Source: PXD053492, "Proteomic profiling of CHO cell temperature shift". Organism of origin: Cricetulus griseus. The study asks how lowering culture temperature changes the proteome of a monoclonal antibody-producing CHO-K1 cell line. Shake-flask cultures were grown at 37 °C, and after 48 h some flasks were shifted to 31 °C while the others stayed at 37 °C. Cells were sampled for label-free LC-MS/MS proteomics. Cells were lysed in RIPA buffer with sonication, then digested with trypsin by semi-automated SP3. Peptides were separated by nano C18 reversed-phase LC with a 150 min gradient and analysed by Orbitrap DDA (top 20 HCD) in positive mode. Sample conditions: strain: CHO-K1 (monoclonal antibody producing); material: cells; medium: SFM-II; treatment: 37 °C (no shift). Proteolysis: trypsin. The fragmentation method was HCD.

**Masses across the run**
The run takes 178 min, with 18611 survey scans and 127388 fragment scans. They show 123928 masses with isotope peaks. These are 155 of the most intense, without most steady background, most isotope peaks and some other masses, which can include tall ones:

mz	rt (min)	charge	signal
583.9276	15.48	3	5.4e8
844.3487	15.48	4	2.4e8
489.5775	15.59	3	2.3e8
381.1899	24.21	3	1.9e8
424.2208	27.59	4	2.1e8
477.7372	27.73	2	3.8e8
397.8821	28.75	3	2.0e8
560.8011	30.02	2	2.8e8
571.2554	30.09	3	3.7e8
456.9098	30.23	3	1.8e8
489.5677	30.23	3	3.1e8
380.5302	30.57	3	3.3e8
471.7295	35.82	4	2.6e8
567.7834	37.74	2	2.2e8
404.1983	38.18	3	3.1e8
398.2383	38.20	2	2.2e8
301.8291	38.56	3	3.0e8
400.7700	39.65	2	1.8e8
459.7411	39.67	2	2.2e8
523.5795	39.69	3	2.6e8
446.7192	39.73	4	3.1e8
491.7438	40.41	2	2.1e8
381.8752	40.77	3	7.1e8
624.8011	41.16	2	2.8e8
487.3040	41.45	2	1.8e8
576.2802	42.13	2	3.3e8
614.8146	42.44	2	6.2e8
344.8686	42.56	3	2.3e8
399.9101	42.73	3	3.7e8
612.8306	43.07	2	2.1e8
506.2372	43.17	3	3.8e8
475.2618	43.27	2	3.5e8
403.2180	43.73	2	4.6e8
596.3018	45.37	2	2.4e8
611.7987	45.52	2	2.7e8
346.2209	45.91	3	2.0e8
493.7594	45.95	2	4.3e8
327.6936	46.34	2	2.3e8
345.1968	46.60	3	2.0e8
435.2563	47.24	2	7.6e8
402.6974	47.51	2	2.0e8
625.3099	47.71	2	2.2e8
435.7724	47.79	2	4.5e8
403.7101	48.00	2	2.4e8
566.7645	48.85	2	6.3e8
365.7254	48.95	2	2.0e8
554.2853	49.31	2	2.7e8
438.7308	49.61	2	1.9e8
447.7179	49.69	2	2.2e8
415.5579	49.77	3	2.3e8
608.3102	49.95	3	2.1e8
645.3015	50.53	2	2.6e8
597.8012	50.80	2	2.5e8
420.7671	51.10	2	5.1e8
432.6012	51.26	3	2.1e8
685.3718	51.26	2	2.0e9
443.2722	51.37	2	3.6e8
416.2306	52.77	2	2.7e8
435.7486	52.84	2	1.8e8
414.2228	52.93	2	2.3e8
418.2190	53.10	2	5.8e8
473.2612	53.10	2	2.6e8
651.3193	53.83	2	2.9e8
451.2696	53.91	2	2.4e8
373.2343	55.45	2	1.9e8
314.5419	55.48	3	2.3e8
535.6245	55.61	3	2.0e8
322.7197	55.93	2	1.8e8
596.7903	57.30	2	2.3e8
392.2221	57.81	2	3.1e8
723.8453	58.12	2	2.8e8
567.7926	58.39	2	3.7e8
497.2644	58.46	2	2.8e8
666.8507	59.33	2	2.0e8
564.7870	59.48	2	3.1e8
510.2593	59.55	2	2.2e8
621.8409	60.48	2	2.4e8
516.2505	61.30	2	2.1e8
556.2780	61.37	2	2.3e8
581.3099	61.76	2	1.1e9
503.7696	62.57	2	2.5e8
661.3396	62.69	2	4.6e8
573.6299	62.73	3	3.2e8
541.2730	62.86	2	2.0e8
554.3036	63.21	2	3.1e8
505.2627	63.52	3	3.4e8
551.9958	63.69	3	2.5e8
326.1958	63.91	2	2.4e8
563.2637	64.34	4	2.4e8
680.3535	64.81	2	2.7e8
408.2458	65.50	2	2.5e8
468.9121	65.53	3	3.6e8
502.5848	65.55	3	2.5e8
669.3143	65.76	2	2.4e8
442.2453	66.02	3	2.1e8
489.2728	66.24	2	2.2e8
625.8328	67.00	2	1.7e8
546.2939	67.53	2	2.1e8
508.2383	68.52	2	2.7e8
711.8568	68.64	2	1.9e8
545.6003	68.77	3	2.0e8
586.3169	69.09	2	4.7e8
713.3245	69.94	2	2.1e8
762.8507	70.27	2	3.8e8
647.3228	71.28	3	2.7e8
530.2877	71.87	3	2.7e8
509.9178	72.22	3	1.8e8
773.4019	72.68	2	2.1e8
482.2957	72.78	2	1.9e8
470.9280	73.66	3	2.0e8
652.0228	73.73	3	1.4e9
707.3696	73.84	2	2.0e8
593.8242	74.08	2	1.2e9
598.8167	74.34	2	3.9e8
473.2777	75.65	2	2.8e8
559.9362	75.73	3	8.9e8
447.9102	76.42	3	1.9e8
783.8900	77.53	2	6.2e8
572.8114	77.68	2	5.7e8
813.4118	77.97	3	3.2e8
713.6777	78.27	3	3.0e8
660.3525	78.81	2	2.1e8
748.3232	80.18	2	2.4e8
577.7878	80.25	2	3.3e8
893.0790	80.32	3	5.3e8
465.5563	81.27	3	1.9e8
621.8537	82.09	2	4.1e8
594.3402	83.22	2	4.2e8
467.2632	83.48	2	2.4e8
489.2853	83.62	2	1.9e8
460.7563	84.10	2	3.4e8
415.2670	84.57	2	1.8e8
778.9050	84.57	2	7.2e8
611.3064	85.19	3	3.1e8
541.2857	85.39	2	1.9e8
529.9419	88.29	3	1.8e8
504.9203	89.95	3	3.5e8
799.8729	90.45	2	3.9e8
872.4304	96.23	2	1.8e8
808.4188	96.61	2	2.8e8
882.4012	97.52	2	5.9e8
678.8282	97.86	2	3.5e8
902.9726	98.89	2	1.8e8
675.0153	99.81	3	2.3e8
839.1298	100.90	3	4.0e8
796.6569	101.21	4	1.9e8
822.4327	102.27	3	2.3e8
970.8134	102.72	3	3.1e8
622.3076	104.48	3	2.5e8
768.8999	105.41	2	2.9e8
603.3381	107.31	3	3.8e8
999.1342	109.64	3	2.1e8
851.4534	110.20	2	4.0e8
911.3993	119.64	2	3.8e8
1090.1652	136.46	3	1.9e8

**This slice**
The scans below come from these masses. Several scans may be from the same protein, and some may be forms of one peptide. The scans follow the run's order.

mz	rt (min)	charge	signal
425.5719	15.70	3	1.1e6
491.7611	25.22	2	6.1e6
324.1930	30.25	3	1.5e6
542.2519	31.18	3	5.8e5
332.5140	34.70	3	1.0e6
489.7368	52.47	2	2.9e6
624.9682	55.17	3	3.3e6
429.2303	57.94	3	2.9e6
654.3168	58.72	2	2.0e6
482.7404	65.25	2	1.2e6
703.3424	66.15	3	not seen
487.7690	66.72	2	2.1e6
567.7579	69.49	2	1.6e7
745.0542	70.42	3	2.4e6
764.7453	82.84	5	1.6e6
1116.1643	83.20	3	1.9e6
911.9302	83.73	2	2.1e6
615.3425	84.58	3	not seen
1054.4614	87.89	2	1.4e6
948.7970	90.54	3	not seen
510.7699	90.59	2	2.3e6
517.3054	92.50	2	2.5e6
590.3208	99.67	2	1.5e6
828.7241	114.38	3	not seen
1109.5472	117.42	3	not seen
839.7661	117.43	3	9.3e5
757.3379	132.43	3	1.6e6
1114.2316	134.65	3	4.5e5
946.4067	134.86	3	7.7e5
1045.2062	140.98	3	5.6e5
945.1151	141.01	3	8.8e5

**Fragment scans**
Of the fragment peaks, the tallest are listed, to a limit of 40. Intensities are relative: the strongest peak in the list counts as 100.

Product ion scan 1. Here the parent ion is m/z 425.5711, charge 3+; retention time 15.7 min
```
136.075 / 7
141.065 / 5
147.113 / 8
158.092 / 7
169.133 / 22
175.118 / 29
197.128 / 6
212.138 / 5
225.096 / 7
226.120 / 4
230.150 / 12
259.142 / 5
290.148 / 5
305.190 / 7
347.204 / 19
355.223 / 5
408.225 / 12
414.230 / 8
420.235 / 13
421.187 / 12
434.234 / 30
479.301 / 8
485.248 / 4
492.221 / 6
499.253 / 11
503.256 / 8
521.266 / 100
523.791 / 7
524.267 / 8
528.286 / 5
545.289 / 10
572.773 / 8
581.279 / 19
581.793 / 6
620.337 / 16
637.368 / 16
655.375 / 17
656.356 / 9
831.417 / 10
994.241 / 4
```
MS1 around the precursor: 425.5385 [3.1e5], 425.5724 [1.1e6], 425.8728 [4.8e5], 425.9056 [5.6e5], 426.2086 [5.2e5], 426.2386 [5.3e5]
Putative peptide: TKPVAGTVSSATR (0.99)
Source protein: Disks large-associated protein 5 (Dlgap5, A0A9J7ET83)
Marked peaks: 175.118: y1, 347.204: y3, 434.234: y4, 521.266: y5, 620.337: y6, 230.150: b2, 655.375: b7, 158.092: y1-NH3, 259.142: y2-NH3, 503.256: y5-H2O, 212.138: b2-H2O, 479.301: b5-H2O, 637.368: b7-H2O, 169.133: internal PV-CO, 197.128: internal PV

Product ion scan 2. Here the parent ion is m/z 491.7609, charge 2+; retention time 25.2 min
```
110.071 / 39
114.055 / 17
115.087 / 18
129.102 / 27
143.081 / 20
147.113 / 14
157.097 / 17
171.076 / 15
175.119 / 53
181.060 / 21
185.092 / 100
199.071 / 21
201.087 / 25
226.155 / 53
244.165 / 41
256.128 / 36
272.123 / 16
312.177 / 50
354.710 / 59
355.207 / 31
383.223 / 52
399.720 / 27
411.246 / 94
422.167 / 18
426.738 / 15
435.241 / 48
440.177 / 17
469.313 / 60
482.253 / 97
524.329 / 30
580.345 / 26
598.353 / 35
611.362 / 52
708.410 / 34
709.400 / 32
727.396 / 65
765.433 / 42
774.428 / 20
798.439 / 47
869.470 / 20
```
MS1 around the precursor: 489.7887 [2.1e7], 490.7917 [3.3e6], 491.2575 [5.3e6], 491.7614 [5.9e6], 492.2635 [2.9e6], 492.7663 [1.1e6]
Putative peptide: [Acetyl]-AAAEEPKPK (0.99)
Source protein: Adenosine kinase (ADK, P55262)
Marked peaks: 147.113: y1, 244.165: y2, 469.313: y4, 598.353: y5, 727.396: y6, 798.439: y7, 399.720: y7++, 869.470: y8, 435.241: y8++, 114.055: b1, 185.092: b2, 256.128: b3, 129.102: y1-H2O, 226.155: y2-H2O, 580.345: y5-H2O, 157.097: a2, 272.123: internal AAE

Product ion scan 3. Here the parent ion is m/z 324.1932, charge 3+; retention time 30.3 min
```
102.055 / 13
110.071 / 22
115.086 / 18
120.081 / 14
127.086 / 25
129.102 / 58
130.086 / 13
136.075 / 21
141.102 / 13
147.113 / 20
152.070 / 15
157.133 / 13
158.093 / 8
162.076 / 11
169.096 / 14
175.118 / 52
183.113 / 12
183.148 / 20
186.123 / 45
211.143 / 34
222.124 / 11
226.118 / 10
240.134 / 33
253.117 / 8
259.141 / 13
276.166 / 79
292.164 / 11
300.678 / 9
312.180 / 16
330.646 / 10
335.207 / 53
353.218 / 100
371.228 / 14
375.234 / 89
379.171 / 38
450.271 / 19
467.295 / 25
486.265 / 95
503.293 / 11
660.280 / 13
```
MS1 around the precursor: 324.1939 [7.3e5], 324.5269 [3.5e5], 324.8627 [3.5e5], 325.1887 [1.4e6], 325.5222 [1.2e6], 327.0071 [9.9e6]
Putative peptide: EKLPQVTR (0.99)
Source protein: Actin-like protein 6A (Actl6a, G3I1D2)
Marked peaks: 175.118: y1, 276.166: y2, 375.234: y3, 503.293: y4, 300.678: y5++, 371.228: b3, 158.093: y1-NH3, 259.141: y2-NH3, 486.265: y4-NH3, 292.164: y5-NH3++, 240.134: b2-H2O, 353.218: b3-H2O, 450.271: b4-H2O, 102.055: a1, 183.148: internal LP-CO, 211.143: internal LP, 226.118: internal PQ, 467.295: internal KLPQ

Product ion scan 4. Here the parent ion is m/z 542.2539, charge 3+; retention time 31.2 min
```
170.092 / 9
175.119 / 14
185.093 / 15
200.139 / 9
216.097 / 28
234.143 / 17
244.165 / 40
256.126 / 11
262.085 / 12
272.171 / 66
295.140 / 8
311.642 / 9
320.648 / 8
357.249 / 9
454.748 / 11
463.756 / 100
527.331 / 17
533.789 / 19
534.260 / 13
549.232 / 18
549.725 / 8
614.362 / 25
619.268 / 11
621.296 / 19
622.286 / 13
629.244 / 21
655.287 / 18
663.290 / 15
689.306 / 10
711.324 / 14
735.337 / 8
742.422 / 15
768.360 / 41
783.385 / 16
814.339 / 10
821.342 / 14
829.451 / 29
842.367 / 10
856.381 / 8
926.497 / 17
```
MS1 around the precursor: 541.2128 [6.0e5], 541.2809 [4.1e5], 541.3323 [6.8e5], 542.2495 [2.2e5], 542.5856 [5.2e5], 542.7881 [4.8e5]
Putative peptide: HQC[Carbamidomethyl]ITAMKEYESK (0.90)
Source protein: Neuronal acetylcholine receptor subunit alpha-10 (H671_3g8573, A0A061IG84)
Marked peaks: 234.143: y2, 655.287: y5, 783.385: y6, 320.648: b5++, 711.324: b6, 842.367: b7, 735.337: y12-H2O++, 622.286: b5-H2O, 311.642: b5-H2O++
Another precursor seems to contribute: GTPSQSPVVGR (2+), giving 175.119: y1, 527.331: y5, 614.362: y6, 742.422: y7, 829.451: y8, 926.497: y9

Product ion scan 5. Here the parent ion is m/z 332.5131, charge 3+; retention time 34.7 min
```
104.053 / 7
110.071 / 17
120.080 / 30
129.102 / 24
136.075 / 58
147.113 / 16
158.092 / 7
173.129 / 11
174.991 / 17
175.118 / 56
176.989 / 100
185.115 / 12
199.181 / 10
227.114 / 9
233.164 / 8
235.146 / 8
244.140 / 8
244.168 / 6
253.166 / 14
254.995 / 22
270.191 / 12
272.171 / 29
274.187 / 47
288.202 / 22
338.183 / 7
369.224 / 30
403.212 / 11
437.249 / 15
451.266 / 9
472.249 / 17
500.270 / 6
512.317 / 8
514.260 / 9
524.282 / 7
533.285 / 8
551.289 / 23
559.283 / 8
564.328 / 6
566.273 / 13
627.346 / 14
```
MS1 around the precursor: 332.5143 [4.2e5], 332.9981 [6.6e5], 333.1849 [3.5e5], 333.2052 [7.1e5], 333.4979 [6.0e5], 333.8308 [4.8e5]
Putative peptide: SRLDSYVR (0.99)
Source protein: Trafficking protein particle complex subunit (I79_002730, G3GY60)
Marked peaks: 175.118: y1, 274.187: y2, 437.249: y3, 524.282: y4, 244.140: b2, 472.249: b4, 559.283: b5, 158.092: y1-NH3, 227.114: b2-NH3, 136.075: immonium Y

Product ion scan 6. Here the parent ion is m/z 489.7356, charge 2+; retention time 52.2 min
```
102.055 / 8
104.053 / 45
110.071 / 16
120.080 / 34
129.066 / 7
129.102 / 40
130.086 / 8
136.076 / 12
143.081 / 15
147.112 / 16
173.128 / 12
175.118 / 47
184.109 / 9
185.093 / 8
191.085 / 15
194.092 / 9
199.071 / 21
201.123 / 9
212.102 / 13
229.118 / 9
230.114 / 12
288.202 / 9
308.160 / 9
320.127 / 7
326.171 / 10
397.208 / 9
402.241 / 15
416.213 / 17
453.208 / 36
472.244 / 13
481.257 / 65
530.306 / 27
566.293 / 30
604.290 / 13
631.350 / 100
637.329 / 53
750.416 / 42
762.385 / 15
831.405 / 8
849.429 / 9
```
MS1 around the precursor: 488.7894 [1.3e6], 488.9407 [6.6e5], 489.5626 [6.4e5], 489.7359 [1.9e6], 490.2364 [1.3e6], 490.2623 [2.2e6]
Putative peptide: [Acetyl]-SSMTQNIR (0.99)
Source protein: Acyl-coenzyme A thioesterase 13 (Acot13, G3HDW4)
Marked peaks: 175.118: y1, 288.202: y2, 402.241: y3, 530.306: y4, 631.350: y5, 762.385: y6, 849.429: y7, 831.405: y7-H2O, 416.213: y7-H2O++, 199.071: b2-H2O, 102.055: a1, 320.127: a3, 104.053: immonium M
Another precursor seems to contribute: QTLAIYDR (2+), giving 230.114: b2, 453.208: y3, 566.293: y4, 637.329: y5, 750.416: y6

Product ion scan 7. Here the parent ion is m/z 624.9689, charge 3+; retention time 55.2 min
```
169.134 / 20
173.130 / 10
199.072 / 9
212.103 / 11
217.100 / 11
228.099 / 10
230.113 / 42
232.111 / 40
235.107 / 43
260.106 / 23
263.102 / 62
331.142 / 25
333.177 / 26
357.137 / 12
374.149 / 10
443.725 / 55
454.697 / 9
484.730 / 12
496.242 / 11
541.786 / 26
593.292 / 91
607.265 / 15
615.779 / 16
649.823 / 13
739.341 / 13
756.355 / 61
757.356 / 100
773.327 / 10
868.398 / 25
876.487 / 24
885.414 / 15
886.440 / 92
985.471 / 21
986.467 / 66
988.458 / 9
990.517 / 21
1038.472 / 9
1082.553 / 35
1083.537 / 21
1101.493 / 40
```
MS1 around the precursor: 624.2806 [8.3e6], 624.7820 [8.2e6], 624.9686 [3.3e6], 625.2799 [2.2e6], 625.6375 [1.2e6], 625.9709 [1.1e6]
Putative peptide: none found

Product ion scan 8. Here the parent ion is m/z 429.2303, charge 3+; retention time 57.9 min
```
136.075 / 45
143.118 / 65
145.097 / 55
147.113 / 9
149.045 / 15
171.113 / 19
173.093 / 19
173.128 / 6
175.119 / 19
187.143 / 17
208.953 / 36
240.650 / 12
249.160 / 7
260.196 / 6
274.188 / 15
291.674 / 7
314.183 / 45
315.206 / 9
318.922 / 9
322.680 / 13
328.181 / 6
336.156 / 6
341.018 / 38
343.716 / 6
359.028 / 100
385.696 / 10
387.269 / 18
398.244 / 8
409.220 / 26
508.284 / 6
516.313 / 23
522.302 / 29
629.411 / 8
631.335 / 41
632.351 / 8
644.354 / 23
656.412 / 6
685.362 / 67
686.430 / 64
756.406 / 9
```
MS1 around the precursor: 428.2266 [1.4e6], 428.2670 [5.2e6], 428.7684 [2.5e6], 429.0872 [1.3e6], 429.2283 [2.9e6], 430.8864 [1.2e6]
Putative peptide: HKELFDELVR (0.90)
Source protein: Adenosine kinase (ADK, P55262)
Marked peaks: 175.119: y1, 274.188: y2, 387.269: y3, 516.313: y4, 631.335: y5, 508.284: b4, 328.181: b5++, 385.696: b6++

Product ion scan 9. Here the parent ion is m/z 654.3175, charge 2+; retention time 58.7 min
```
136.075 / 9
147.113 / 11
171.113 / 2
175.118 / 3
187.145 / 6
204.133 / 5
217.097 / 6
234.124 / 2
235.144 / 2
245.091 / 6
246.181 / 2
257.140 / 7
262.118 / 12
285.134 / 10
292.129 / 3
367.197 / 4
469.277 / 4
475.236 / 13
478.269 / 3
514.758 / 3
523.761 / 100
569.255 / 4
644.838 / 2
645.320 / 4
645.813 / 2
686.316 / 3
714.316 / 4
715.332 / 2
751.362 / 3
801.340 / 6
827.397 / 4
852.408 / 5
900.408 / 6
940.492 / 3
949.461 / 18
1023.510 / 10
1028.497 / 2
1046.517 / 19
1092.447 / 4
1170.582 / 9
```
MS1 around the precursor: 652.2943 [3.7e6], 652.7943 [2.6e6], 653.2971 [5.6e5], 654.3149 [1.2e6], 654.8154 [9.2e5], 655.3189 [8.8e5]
Putative peptide: FNPPTGTDTMVK (0.99)
Source protein: Neuronal acetylcholine receptor subunit alpha-10 (H671_3g8573, A0A061IG84)
Marked peaks: 147.113: y1, 246.181: y2, 478.269: y4, 751.362: y7, 852.408: y8, 949.461: y9, 475.236: y9++, 1046.517: y10, 523.761: y10++, 262.118: b2, 1028.497: y10-H2O, 514.758: y10-H2O++, 245.091: b2-NH3, 234.124: a2, 569.255: internal PPTGTD

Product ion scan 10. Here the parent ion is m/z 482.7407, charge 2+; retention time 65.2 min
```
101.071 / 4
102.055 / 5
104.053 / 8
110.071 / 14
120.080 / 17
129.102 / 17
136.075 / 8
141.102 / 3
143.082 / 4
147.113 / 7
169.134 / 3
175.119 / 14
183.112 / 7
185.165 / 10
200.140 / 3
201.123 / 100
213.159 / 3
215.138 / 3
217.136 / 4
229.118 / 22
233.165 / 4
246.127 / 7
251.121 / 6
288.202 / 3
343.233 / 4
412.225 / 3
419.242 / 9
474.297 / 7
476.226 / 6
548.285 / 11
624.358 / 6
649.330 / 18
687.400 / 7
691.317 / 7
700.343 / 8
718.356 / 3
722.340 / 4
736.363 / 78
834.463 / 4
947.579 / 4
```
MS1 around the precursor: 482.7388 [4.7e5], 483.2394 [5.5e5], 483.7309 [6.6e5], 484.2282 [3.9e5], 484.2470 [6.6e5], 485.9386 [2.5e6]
Putative peptide: DLSTEMIR (0.99)
Source protein: Disks large-associated protein 5 (Dlgap5, A0A9J7ET83)
Marked peaks: 175.119: y1, 288.202: y2, 419.242: y3, 548.285: y4, 649.330: y5, 736.363: y6, 229.118: b2, 718.356: y6-H2O, 201.123: a2, 102.055: immonium E, 104.053: immonium M

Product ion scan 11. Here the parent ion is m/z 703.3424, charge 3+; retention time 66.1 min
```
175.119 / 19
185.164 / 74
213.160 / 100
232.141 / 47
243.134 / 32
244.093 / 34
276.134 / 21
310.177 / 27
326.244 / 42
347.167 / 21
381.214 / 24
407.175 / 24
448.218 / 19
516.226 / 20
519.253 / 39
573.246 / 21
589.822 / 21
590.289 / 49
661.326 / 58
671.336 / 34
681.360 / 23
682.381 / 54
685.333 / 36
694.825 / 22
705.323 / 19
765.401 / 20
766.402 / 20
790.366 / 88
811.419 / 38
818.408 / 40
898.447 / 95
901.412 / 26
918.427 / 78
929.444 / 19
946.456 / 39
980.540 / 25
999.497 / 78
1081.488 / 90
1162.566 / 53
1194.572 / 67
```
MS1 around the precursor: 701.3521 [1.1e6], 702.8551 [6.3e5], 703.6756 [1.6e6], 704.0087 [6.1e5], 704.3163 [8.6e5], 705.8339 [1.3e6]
Putative peptide: LKDAENFQYTSESTLAYK (0.99)
Source protein: NAD(P)H dehydrogenase [quinone] 1 (Nqo1, G3I015)
Marked peaks: 310.177: y2, 381.214: y3, 682.381: y6, 811.419: y7, 898.447: y8, 999.497: y9, 1162.566: y10, 671.336: b6, 818.408: b7, 946.456: b8, 929.444: b8-NH3, 705.323: b12-NH3++

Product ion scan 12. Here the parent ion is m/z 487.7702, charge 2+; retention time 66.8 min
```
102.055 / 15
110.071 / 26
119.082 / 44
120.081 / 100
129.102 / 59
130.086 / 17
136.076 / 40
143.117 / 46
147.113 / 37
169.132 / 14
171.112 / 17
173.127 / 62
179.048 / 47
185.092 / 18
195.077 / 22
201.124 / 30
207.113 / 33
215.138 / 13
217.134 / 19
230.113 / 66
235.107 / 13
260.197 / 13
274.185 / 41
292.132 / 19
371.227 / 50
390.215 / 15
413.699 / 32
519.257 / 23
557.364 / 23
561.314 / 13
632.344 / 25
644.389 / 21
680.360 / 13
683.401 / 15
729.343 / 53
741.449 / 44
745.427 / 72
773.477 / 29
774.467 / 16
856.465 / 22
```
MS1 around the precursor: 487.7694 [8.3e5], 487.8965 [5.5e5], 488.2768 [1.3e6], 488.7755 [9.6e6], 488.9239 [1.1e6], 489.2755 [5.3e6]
Putative peptide: TQILEGWK (0.99)
Source protein: NAD(P)H dehydrogenase [quinone] 1 (Nqo1, G3I015)
Marked peaks: 147.113: y1, 390.215: y3, 519.257: y4, 632.344: y5, 745.427: y6, 230.113: b2, 129.102: y1-H2O, 130.086: y1-NH3, 856.465: y7-NH3, 102.055: immonium E

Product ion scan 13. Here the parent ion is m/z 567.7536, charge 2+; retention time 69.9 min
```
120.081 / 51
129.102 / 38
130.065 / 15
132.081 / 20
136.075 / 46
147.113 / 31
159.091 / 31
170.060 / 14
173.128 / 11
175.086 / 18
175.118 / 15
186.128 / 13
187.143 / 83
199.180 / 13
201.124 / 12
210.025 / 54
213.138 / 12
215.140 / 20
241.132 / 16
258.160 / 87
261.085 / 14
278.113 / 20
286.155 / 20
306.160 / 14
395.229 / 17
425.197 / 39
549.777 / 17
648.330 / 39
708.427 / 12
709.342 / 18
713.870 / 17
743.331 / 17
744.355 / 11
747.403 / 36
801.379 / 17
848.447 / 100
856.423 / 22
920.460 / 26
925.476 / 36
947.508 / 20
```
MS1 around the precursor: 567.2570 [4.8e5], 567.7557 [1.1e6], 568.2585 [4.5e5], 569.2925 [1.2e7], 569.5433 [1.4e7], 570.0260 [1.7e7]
Putative peptide: unknown

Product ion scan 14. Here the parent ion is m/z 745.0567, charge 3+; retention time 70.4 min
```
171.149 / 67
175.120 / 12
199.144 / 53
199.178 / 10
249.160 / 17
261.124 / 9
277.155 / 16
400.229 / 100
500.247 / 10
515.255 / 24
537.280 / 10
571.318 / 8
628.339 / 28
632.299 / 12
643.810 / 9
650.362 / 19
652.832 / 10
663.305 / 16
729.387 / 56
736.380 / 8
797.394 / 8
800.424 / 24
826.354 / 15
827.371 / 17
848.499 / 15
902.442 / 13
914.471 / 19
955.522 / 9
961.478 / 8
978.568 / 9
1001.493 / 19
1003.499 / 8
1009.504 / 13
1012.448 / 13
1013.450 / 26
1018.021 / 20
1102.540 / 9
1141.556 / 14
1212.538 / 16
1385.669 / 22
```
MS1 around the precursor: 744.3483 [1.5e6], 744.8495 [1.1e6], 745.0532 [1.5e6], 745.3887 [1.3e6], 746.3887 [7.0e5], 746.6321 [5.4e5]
Putative peptide: VVLSLQHAPDATSNATLDPQR (0.99)
Source protein: Neuronal acetylcholine receptor subunit alpha-10 (H671_3g8573, A0A061IG84)
Marked peaks: 175.120: y1, 400.229: y3, 515.255: y4, 628.339: y5, 729.387: y6, 800.424: y7, 914.471: y8, 1001.493: y9, 1102.540: y10, 1385.669: y13, 797.394: y15++, 961.478: y18++, 1018.021: y19++, 199.144: b2, 848.499: b8, 1009.504: y19-NH3++, 171.149: a2

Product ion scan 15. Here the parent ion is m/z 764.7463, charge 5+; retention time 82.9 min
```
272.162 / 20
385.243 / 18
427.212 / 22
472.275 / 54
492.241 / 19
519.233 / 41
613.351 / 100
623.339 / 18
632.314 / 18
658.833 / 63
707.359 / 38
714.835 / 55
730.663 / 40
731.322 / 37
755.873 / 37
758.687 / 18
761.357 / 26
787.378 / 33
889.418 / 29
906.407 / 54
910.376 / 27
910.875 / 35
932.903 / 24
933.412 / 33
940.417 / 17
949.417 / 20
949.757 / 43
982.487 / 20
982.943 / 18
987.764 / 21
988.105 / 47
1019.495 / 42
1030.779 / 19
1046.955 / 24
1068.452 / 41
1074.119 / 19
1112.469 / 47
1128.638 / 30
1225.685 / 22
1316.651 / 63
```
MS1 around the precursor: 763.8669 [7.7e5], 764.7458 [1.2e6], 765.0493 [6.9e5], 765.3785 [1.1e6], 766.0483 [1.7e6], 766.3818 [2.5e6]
Putative peptide: ASLLVDEEDGDAMDQHFSHFPSKGDTVQEIC[Carbamidomethyl]SPR isolated at M+2 (0.90)
Source protein: Neuronal acetylcholine receptor subunit alpha-10 (H671_3g8573, A0A061IG84)
Marked peaks: 519.233: y4, 632.314: y5, 761.357: y6, 889.418: y7, 787.378: y14++, 949.417: y25+++, 987.764: y26+++, 1030.779: y27+++, 272.162: b3, 385.243: b4, 949.757: y25+++ isotope, 988.105: y26+++ isotope

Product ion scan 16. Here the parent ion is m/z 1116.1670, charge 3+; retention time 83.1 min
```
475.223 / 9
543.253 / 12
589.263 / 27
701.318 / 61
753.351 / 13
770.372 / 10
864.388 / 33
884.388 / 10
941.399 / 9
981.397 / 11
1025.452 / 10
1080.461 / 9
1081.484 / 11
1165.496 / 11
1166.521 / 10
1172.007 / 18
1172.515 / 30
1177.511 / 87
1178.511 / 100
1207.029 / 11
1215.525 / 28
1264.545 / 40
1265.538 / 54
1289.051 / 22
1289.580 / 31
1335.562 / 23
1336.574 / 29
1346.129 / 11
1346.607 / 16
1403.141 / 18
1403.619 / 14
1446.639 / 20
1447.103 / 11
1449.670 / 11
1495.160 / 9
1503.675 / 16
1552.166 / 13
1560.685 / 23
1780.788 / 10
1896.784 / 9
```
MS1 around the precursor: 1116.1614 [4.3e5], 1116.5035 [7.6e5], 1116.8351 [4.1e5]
Putative peptide: NLNNSNLFSPVN[Deamidated]HDSEDLASPSEYPENGER (0.60) or something else (0.40)
Source protein: Neuronal acetylcholine receptor subunit alpha-10 (H671_3g8573, A0A061IG84), if the peptide is right
Marked peaks: 475.223: y4, 701.318: y6, 864.388: y7, 1080.461: y9, 1177.511: y10, 589.263: y10++, 1264.545: y11, 1335.562: y12, 1172.007: y21++, 1215.525: y22++, 1289.051: y23++, 543.253: b5, 770.372: b7, 1207.029: y22-NH3++, 1336.574: y24-H2O++, 753.351: b7-NH3, 941.399: b17-NH3++, 1172.515: y21++ isotope, 1178.511: y10 isotope, 1265.538: y11 isotope

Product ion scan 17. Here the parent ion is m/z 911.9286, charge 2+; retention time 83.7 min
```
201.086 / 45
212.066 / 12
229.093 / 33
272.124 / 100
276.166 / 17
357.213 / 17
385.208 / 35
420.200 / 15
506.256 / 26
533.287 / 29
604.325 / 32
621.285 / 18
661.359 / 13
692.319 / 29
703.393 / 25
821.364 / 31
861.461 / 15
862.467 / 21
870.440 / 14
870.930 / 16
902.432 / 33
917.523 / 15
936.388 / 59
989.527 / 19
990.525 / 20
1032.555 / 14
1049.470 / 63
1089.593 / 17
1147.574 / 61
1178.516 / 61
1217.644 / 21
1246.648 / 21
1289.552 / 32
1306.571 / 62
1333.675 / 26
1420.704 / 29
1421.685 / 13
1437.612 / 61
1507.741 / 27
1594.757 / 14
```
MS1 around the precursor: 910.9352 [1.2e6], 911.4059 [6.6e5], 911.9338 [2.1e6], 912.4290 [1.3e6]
Putative peptide: NNSSSSVDDTIVALNMR (0.99)
Source protein: Neuronal acetylcholine receptor subunit alpha-10 (H671_3g8573, A0A061IG84)
Marked peaks: 420.200: y3, 533.287: y4, 604.325: y5, 703.393: y6, 917.523: y8, 1032.555: y9, 1147.574: y10, 1246.648: y11, 1333.675: y12, 1420.704: y13, 1507.741: y14, 1594.757: y15, 229.093: b2, 212.066: b2-NH3
Another precursor seems to contribute: AEALMQELDEADTETR (2+), giving 201.086: b2, 272.124: b3, 276.166: y2, 385.208: b4, 506.256: y4, 621.285: y5, 692.319: y6, 821.364: y7, 936.388: y8, 1049.470: y9, 1178.516: y10, 1306.571: y11, 1437.612: y12

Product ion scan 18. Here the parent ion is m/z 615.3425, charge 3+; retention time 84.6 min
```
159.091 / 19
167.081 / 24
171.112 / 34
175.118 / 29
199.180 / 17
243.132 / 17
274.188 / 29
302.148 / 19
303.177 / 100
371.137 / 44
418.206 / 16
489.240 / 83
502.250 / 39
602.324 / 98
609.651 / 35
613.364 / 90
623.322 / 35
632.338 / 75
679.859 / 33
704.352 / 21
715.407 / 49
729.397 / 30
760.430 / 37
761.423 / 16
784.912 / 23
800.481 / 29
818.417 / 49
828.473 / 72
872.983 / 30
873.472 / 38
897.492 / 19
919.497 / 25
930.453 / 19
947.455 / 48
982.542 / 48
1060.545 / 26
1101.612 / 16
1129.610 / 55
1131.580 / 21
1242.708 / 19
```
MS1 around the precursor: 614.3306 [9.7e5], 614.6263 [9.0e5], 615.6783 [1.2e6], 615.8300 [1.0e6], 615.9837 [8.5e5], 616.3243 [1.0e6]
Putative peptide: VGLYRPAAPGFLIADQR (0.99)
Source protein: Disks large-associated protein 5 (Dlgap5, A0A9J7ET83)
Marked peaks: 175.118: y1, 303.177: y2, 418.206: y3, 489.240: y4, 602.324: y5, 715.407: y6, 919.497: y8, 872.983: y16++, 828.473: b8, 982.542: b10, 1129.610: b11, 1242.708: b12, 800.481: a8, 1101.612: a11, 171.112: internal GL, 302.148: internal PGF

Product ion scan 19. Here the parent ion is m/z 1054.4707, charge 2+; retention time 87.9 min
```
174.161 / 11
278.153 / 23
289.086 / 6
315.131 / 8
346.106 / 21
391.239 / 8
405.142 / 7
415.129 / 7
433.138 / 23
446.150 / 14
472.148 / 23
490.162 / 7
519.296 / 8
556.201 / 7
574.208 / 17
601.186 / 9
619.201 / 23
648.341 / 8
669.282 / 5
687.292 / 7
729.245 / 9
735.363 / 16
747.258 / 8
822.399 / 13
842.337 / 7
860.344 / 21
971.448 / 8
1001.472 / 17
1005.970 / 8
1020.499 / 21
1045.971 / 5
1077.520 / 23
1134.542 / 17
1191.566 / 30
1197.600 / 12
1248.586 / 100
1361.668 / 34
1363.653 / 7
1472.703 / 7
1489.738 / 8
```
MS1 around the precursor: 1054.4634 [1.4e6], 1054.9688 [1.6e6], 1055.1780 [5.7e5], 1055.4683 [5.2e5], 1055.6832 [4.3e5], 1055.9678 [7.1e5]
Putative peptide: [Acetyl]-MDGSGEQLGGGGPTSSEQIMK (0.90)
Source protein: Apoptosis regulator BAX (Bax, A1E3K3)
Marked peaks: 278.153: y2, 391.239: y3, 519.296: y4, 648.341: y5, 735.363: y6, 822.399: y7, 1020.499: y9, 1077.520: y10, 1134.542: y11, 1191.566: y12, 1248.586: y13, 1361.668: y14, 1489.738: y15, 289.086: b2, 346.106: b3, 433.138: b4, 490.162: b5, 619.201: b6, 747.258: b7, 860.344: b8, 1472.703: y15-NH3, 415.129: b4-H2O, 472.148: b5-H2O, 601.186: b6-H2O, 729.245: b7-H2O, 842.337: b8-H2O, 405.142: a4, 315.131: internal GEQ

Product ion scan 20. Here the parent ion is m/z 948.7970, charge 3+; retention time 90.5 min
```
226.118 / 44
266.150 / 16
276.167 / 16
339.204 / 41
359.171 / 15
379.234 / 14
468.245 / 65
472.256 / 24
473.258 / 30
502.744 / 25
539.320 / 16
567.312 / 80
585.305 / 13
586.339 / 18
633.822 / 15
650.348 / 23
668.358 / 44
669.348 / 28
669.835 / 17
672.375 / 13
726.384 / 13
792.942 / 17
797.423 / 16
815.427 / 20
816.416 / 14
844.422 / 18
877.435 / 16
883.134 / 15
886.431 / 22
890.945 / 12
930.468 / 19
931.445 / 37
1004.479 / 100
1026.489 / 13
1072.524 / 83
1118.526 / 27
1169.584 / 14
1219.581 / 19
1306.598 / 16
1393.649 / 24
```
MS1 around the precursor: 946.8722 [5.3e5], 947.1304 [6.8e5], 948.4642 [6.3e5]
Putative peptide: LTSEHYLLDPPALSSTNPC[Carbamidomethyl]TQLETR isolated at M+1 (0.90)
Source protein: Disks large-associated protein 5 (Dlgap5, A0A9J7ET83)
Marked peaks: 276.167: y2, 1004.479: y8, 502.744: y8++, 1118.526: y9, 1219.581: y10, 1306.598: y11, 1393.649: y12, 886.431: y16++, 844.422: b7, 1072.524: b9, 1169.584: b10, 585.305: b10++, 633.822: b11++, 669.348: b12++, 877.435: y16-H2O++, 266.150: internal PPA, 379.234: internal PPAL

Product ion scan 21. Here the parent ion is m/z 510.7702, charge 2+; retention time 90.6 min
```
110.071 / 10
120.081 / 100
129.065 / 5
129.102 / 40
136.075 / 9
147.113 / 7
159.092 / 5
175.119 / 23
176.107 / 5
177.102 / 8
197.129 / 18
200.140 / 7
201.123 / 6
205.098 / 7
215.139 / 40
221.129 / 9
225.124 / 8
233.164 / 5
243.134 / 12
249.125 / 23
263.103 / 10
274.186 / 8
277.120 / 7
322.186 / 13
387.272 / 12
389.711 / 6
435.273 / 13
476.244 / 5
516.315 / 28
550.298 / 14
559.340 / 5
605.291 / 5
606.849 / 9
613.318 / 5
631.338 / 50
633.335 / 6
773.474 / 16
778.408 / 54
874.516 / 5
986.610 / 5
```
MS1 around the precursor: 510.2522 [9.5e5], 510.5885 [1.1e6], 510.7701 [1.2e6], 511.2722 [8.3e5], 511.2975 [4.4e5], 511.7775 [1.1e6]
Compared with scan 8, this peptide measures about 265.14 Da lighter. Shared peaks include scan 8's y1, y2, y3, y4 and y5. Shifted by that mass: that scan's b4 to 243.134 (b2 here).
Putative peptide: ELFDELVR (0.99)
Source protein: Adenosine kinase (ADK, P55262)
Marked peaks: 175.119: y1, 274.186: y2, 387.272: y3, 516.315: y4, 631.338: y5, 778.408: y6, 389.711: y6++, 243.134: b2, 225.124: b2-H2O, 215.139: a2, 263.103: internal FD, 120.081: immonium F

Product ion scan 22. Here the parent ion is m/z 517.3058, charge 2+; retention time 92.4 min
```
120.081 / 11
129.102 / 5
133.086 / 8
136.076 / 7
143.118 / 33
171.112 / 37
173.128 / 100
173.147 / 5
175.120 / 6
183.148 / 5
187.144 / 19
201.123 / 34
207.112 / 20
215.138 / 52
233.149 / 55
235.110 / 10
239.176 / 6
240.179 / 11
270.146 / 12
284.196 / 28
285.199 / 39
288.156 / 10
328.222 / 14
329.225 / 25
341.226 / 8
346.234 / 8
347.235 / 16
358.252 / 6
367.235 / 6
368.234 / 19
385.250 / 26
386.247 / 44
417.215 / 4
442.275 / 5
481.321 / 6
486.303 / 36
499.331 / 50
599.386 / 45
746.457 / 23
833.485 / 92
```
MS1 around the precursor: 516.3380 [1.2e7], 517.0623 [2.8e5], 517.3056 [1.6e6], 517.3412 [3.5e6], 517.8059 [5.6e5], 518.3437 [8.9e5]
Putative peptide: SLSFLTPLR (0.99)
Source protein: Endophilin-B2 (Sh3glb2, A0A8C2MGJ9)
Marked peaks: 175.120: y1, 385.250: y3, 486.303: y4, 599.386: y5, 746.457: y6, 833.485: y7, 201.123: b2, 288.156: b3, 368.234: y3-NH3, 270.146: b3-H2O, 417.215: b4-H2O, 173.128: a2, 187.144: internal LT-CO, 207.112: internal SF-CO, 215.138: internal LT, 235.110: internal SF, 120.081: immonium F

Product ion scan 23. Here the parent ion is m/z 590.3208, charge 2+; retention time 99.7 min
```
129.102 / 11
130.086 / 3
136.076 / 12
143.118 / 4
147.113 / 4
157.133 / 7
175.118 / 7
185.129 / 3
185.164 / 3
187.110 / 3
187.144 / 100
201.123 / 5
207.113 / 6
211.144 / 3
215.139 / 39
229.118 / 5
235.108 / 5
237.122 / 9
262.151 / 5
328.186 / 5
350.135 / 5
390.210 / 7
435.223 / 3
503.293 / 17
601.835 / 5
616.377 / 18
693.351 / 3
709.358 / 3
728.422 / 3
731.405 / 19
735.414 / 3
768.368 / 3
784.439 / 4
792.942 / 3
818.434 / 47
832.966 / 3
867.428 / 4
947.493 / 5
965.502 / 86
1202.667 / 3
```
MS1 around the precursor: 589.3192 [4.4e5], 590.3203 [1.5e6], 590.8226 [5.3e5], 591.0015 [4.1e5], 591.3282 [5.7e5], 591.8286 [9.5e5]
Putative peptide: TLFSDILQSR (0.99)
Source protein: Disks large-associated protein 5 (Dlgap5, A0A9J7ET83)
Marked peaks: 175.118: y1, 262.151: y2, 390.210: y3, 503.293: y4, 616.377: y5, 731.405: y6, 818.434: y7, 965.502: y8, 215.139: b2, 947.493: y8-H2O, 187.144: a2, 201.123: internal DI-CO, 207.113: internal FS-CO, 229.118: internal DI, 235.108: internal FS, 350.135: internal FSD

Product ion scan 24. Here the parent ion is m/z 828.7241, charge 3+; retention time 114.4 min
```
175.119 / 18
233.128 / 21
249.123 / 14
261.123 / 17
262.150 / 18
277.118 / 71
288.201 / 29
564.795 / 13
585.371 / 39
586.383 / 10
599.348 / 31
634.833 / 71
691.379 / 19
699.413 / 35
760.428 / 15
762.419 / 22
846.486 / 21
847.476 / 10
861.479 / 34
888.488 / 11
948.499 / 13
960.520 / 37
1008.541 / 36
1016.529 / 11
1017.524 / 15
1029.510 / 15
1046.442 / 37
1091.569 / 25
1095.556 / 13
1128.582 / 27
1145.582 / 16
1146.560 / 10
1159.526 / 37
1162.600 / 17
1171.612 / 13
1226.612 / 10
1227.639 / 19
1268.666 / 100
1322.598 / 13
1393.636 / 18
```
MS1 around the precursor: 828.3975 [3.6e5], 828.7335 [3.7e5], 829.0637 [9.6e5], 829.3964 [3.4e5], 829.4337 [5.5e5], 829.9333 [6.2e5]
Putative peptide: KGWEVDESDLYAMNFNPIISR (0.90)
Source protein: NAD(P)H dehydrogenase [quinone] 1 (Nqo1, G3I015)
Marked peaks: 175.119: y1, 262.150: y2, 585.371: y5, 699.413: y6, 846.486: y7, 960.520: y8, 1091.569: y9, 1162.600: y10, 1046.442: b9, 1159.526: b10, 1322.598: b11, 1393.636: b12, 1145.582: y10-NH3
Another precursor seems to contribute: FEIPYFTTSGIQVR (2+), giving 277.118: b2, 760.428: y7, 861.479: y8, 1008.541: y9, 1171.612: y10, 1268.666: y11

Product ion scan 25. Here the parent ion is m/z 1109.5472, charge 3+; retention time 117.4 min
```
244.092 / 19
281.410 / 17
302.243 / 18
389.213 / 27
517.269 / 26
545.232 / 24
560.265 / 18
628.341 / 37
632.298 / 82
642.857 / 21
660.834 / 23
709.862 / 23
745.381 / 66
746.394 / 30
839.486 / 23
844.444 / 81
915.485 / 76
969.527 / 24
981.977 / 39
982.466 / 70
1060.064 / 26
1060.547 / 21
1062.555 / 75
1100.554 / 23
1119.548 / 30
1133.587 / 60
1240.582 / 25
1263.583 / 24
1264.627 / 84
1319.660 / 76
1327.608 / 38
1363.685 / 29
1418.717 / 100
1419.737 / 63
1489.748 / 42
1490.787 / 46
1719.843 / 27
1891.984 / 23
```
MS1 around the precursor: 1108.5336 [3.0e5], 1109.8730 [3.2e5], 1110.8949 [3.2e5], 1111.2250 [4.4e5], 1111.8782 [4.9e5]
Putative peptide: TVVFTQGRDDTVVATENEVMAFAVLDQNQK isolated at M+1 (0.95)
Source protein: Adenosine kinase (ADK, P55262)
Marked peaks: 389.213: y3, 517.269: y4, 632.298: y5, 745.381: y6, 844.444: y7, 915.485: y8, 1062.555: y9, 1133.587: y10, 1264.627: y11, 1363.685: y12, 1119.548: b10, 560.265: b10++, 1319.660: b12, 1418.717: b13, 709.862: b13++, 1489.748: b14, 1719.843: b16, 981.977: b18++, 244.092: internal EN

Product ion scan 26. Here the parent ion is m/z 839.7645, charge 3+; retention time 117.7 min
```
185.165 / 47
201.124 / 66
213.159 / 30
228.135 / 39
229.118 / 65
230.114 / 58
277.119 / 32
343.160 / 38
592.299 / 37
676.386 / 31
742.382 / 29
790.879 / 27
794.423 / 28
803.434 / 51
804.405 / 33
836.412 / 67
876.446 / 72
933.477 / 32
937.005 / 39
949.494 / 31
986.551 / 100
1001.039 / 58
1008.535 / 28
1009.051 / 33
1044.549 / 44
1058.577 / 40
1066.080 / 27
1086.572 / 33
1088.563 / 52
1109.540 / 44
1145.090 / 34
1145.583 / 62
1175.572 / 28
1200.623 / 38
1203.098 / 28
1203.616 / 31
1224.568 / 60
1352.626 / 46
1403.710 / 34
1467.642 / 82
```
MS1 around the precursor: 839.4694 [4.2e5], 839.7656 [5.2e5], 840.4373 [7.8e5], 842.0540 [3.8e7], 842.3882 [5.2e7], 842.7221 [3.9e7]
Putative peptide: LDNSSGASVVAIDNKIEQAMDLVK (0.90)
Source protein: TSC22 domain family protein 1 (I79_006541, G3H843)
Marked peaks: 933.477: y8, 1403.710: y12, 794.423: y14++, 937.005: y17++, 1001.039: y19++, 1044.549: y20++, 1145.090: y22++, 229.118: b2, 343.160: b3, 201.124: a2, 1145.583: y22++ isotope

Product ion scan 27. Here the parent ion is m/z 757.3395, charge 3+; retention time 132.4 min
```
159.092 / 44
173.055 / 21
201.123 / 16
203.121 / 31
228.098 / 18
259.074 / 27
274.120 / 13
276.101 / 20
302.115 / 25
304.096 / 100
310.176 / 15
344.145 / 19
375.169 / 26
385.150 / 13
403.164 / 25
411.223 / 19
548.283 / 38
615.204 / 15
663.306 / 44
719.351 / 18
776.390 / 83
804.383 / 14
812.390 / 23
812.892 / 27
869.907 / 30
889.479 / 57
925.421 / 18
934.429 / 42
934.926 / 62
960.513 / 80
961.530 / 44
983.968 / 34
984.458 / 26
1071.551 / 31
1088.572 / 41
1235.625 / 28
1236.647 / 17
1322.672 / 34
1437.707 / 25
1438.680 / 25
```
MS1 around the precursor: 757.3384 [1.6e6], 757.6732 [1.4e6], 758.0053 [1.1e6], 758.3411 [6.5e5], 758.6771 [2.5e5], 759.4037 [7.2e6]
Putative peptide: N[Deamidated]GMVEDWDSFQAILDHTYK (0.95)
Source protein: Actin-like protein 6A (Actl6a, G3I1D2)
Marked peaks: 310.176: y2, 411.223: y3, 548.283: y4, 663.306: y5, 776.390: y6, 889.479: y7, 960.513: y8, 1088.572: y9, 1235.625: y10, 1322.672: y11, 1437.707: y12, 719.351: y12++, 812.390: y13++, 869.907: y14++, 934.429: y15++, 983.968: y16++, 173.055: b2, 304.096: b3, 403.164: b4, 1071.551: y9-NH3, 925.421: y15-H2O++, 385.150: b4-H2O, 276.101: a3, 375.169: a4, 274.120: internal DW-CO, 302.115: internal DW, 344.145: internal VED, 159.092: immonium W, 812.892: y13++ isotope, 934.926: y15++ isotope

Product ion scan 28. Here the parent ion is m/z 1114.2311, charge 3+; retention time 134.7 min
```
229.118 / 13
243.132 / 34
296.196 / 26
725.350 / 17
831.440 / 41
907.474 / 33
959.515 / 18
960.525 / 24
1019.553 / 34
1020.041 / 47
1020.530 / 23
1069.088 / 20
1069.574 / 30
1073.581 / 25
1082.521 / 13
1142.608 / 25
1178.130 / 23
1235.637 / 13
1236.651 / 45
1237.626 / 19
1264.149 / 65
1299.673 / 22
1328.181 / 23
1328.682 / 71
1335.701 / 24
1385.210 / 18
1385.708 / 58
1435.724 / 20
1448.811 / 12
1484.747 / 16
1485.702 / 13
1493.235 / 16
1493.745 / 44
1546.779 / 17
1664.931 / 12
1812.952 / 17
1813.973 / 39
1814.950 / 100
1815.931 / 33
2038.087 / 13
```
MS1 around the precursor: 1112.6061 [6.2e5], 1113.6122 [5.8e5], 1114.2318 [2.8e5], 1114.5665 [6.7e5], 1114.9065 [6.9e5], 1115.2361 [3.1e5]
Putative peptide: EIIDTNGAGDAFVGGFLSQLVYNKPLTECIR (0.99)
Source protein: Adenosine kinase (ADK, P55262)
Marked peaks: 831.440: y7, 1073.581: y9, 1236.651: y10, 1335.701: y11, 1448.811: y12, 2038.087: y18, 1019.553: y18++, 1069.088: y19++, 1142.608: y20++, 1178.130: y21++, 1235.637: y22++, 1264.149: y23++, 1299.673: y24++, 1328.181: y25++, 1385.210: y26++, 1435.724: y27++, 1493.235: y28++, 243.132: b2, 1484.747: y28-NH3++, 725.350: b7-H2O, 229.118: internal ID, 1328.682: y25++ isotope, 1493.745: y28++ isotope

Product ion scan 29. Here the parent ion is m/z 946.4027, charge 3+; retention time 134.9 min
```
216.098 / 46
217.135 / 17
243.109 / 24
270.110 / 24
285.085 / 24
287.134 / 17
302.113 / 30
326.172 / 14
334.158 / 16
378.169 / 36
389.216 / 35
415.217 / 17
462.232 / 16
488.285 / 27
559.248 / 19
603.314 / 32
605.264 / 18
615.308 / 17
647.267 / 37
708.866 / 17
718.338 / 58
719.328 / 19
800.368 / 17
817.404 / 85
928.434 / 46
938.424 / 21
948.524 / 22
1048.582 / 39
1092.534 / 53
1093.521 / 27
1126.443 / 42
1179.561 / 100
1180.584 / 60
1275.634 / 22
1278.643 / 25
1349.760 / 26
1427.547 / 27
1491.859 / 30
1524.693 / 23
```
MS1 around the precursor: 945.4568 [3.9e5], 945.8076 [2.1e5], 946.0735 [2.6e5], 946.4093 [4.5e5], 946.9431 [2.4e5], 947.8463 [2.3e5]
Putative peptide: ETTC[Carbamidomethyl]SDLDGFWDMVSFQVDDVNQK isolated at M+1 (0.90)
Source protein: Disks large-associated protein 5 (Dlgap5, A0A9J7ET83)
Marked peaks: 389.216: y3, 488.285: y4, 603.314: y5, 718.338: y6, 817.404: y7, 1092.534: y9, 1179.561: y10, 1278.643: y11, 1524.693: y13, 1126.443: b10, 1427.547: b12, 800.368: y7-NH3, 928.434: y8-NH3, 243.109: internal NQ, 302.113: internal WD, 334.158: internal FW

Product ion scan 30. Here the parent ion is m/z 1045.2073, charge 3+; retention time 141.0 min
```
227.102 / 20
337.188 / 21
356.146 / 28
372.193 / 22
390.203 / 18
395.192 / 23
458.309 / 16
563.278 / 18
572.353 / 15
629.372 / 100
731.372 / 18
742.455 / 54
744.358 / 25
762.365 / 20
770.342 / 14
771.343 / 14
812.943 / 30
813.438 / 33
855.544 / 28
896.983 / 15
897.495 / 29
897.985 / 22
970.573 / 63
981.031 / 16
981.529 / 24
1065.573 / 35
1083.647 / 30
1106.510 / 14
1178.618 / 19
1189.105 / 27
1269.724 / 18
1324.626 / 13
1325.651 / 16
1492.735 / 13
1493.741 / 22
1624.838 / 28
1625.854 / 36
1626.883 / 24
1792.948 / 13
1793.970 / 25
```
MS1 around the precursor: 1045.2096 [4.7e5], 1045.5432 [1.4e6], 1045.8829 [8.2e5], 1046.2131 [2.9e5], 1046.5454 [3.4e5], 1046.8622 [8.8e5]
Putative peptide: unidentified

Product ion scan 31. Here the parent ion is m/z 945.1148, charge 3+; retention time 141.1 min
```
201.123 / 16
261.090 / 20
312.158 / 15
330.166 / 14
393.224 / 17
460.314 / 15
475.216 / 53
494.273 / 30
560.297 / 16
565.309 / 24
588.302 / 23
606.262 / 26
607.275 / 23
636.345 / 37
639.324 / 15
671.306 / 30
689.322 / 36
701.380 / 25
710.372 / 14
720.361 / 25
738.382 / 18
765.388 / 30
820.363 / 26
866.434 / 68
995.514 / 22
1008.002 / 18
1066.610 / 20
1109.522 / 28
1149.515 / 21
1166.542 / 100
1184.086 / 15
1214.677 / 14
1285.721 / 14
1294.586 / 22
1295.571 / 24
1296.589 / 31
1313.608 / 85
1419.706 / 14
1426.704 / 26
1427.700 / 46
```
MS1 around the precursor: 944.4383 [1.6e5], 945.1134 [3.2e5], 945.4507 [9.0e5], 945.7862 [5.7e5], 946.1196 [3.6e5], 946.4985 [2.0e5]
Putative peptide: ESLMEVMPYVDILFGNETEAATFAR (0.99)
Source protein: Adenosine kinase (ADK, P55262)
Marked peaks: 393.224: y3, 494.273: y4, 565.309: y5, 636.345: y6, 765.388: y7, 866.434: y8, 1109.522: y10, 1166.542: y11, 1313.608: y12, 1426.704: y13, 330.166: b3, 689.322: b6, 820.363: b7, 1149.515: y11-NH3, 1296.589: y12-NH3, 312.158: b3-H2O, 671.306: b6-H2O, 201.123: internal SL, 261.090: internal ME, 475.216: internal PYVD, 588.302: internal PYVDI

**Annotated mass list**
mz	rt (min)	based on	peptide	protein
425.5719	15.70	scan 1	TKPVAGTVSSATR	Dlgap5
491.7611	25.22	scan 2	[Acetyl]-AAAEEPKPK	ADK
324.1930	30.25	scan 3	EKLPQVTR	Actl6a
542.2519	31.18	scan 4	HQC[Carbamidomethyl]ITAMKEYESK	Neuronal acetylcholine receptor subunit alpha-10 (A0A061IG84)
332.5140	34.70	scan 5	SRLDSYVR	Trafficking protein particle complex subunit (G3GY60)
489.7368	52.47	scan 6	[Acetyl]-SSMTQNIR	Acot13
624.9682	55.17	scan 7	unknown	-
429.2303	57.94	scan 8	HKELFDELVR	ADK
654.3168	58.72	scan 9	FNPPTGTDTMVK	Neuronal acetylcholine receptor subunit alpha-10 (A0A061IG84)
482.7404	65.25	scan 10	DLSTEMIR	Dlgap5
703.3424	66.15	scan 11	LKDAENFQYTSESTLAYK	Nqo1
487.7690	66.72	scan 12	TQILEGWK	Nqo1
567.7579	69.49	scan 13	unknown	-
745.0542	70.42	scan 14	VVLSLQHAPDATSNATLDPQR	Neuronal acetylcholine receptor subunit alpha-10 (A0A061IG84)
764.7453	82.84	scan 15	ASLLVDEEDGDAMDQHFSHFPSKGDTVQEIC[Carbamidomethyl]SPR isolated at M+2	Neuronal acetylcholine receptor subunit alpha-10 (A0A061IG84)
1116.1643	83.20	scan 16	NLNNSNLFSPVN[Deamidated]HDSEDLASPSEYPENGER (uncertain)	Neuronal acetylcholine receptor subunit alpha-10 (A0A061IG84), if the peptide is right
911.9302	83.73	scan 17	NNSSSSVDDTIVALNMR	Neuronal acetylcholine receptor subunit alpha-10 (A0A061IG84)
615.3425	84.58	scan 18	VGLYRPAAPGFLIADQR	Dlgap5
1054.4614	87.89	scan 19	[Acetyl]-MDGSGEQLGGGGPTSSEQIMK	Bax
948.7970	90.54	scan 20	LTSEHYLLDPPALSSTNPC[Carbamidomethyl]TQLETR isolated at M+1	Dlgap5
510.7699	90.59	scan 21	ELFDELVR	ADK
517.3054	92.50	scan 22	SLSFLTPLR	Sh3glb2
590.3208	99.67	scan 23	TLFSDILQSR	Dlgap5
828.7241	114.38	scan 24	KGWEVDESDLYAMNFNPIISR	Nqo1
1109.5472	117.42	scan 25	TVVFTQGRDDTVVATENEVMAFAVLDQNQK isolated at M+1	ADK
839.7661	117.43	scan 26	LDNSSGASVVAIDNKIEQAMDLVK	TSC22 domain family protein 1 (G3H843)
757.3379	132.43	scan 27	N[Deamidated]GMVEDWDSFQAILDHTYK	Actl6a
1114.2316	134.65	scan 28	EIIDTNGAGDAFVGGFLSQLVYNKPLTECIR	ADK
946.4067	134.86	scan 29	ETTC[Carbamidomethyl]SDLDGFWDMVSFQVDDVNQK isolated at M+1	Dlgap5
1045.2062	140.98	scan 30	unknown	-
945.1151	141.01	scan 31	ESLMEVMPYVDILFGNETEAATFAR	ADK

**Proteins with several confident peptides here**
- Scans 1, 10, 18, 20, 23 and 29: 6 peptides of Disks large-associated protein 5 (Dlgap5, A0A9J7ET83). These scans cover residues 13-20, 119-135, 212-224, 499-522, 673-682 and 787-811 of its 842 residues.
- Scans 2, 8, 21, 25, 28 and 31: 6 peptides of Adenosine kinase (ADK, P55262). These scans cover residues 2-10, 61-70, 224-248 and 277-337 of its 361 residues.
- Scans 3 and 27: 2 peptides of Actin-like protein 6A (Actl6a, G3I1D2). These scans cover residues 90-108 and 241-248 of its 429 residues.
- Scans 4, 9, 14, 15 and 17: 5 peptides of Neuronal acetylcholine receptor subunit alpha-10 (H671_3g8573, A0A061IG84). These scans cover residues 164-175, 186-198, 678-694, 941-974 and 1701-1721 of its 2236 residues. Scan 16 may belong here too.
- Scans 11, 12 and 24: 3 peptides of NAD(P)H dehydrogenase [quinone] 1 (Nqo1, G3I015). These scans cover residues 33-53, 60-77 and 202-209 of its 274 residues.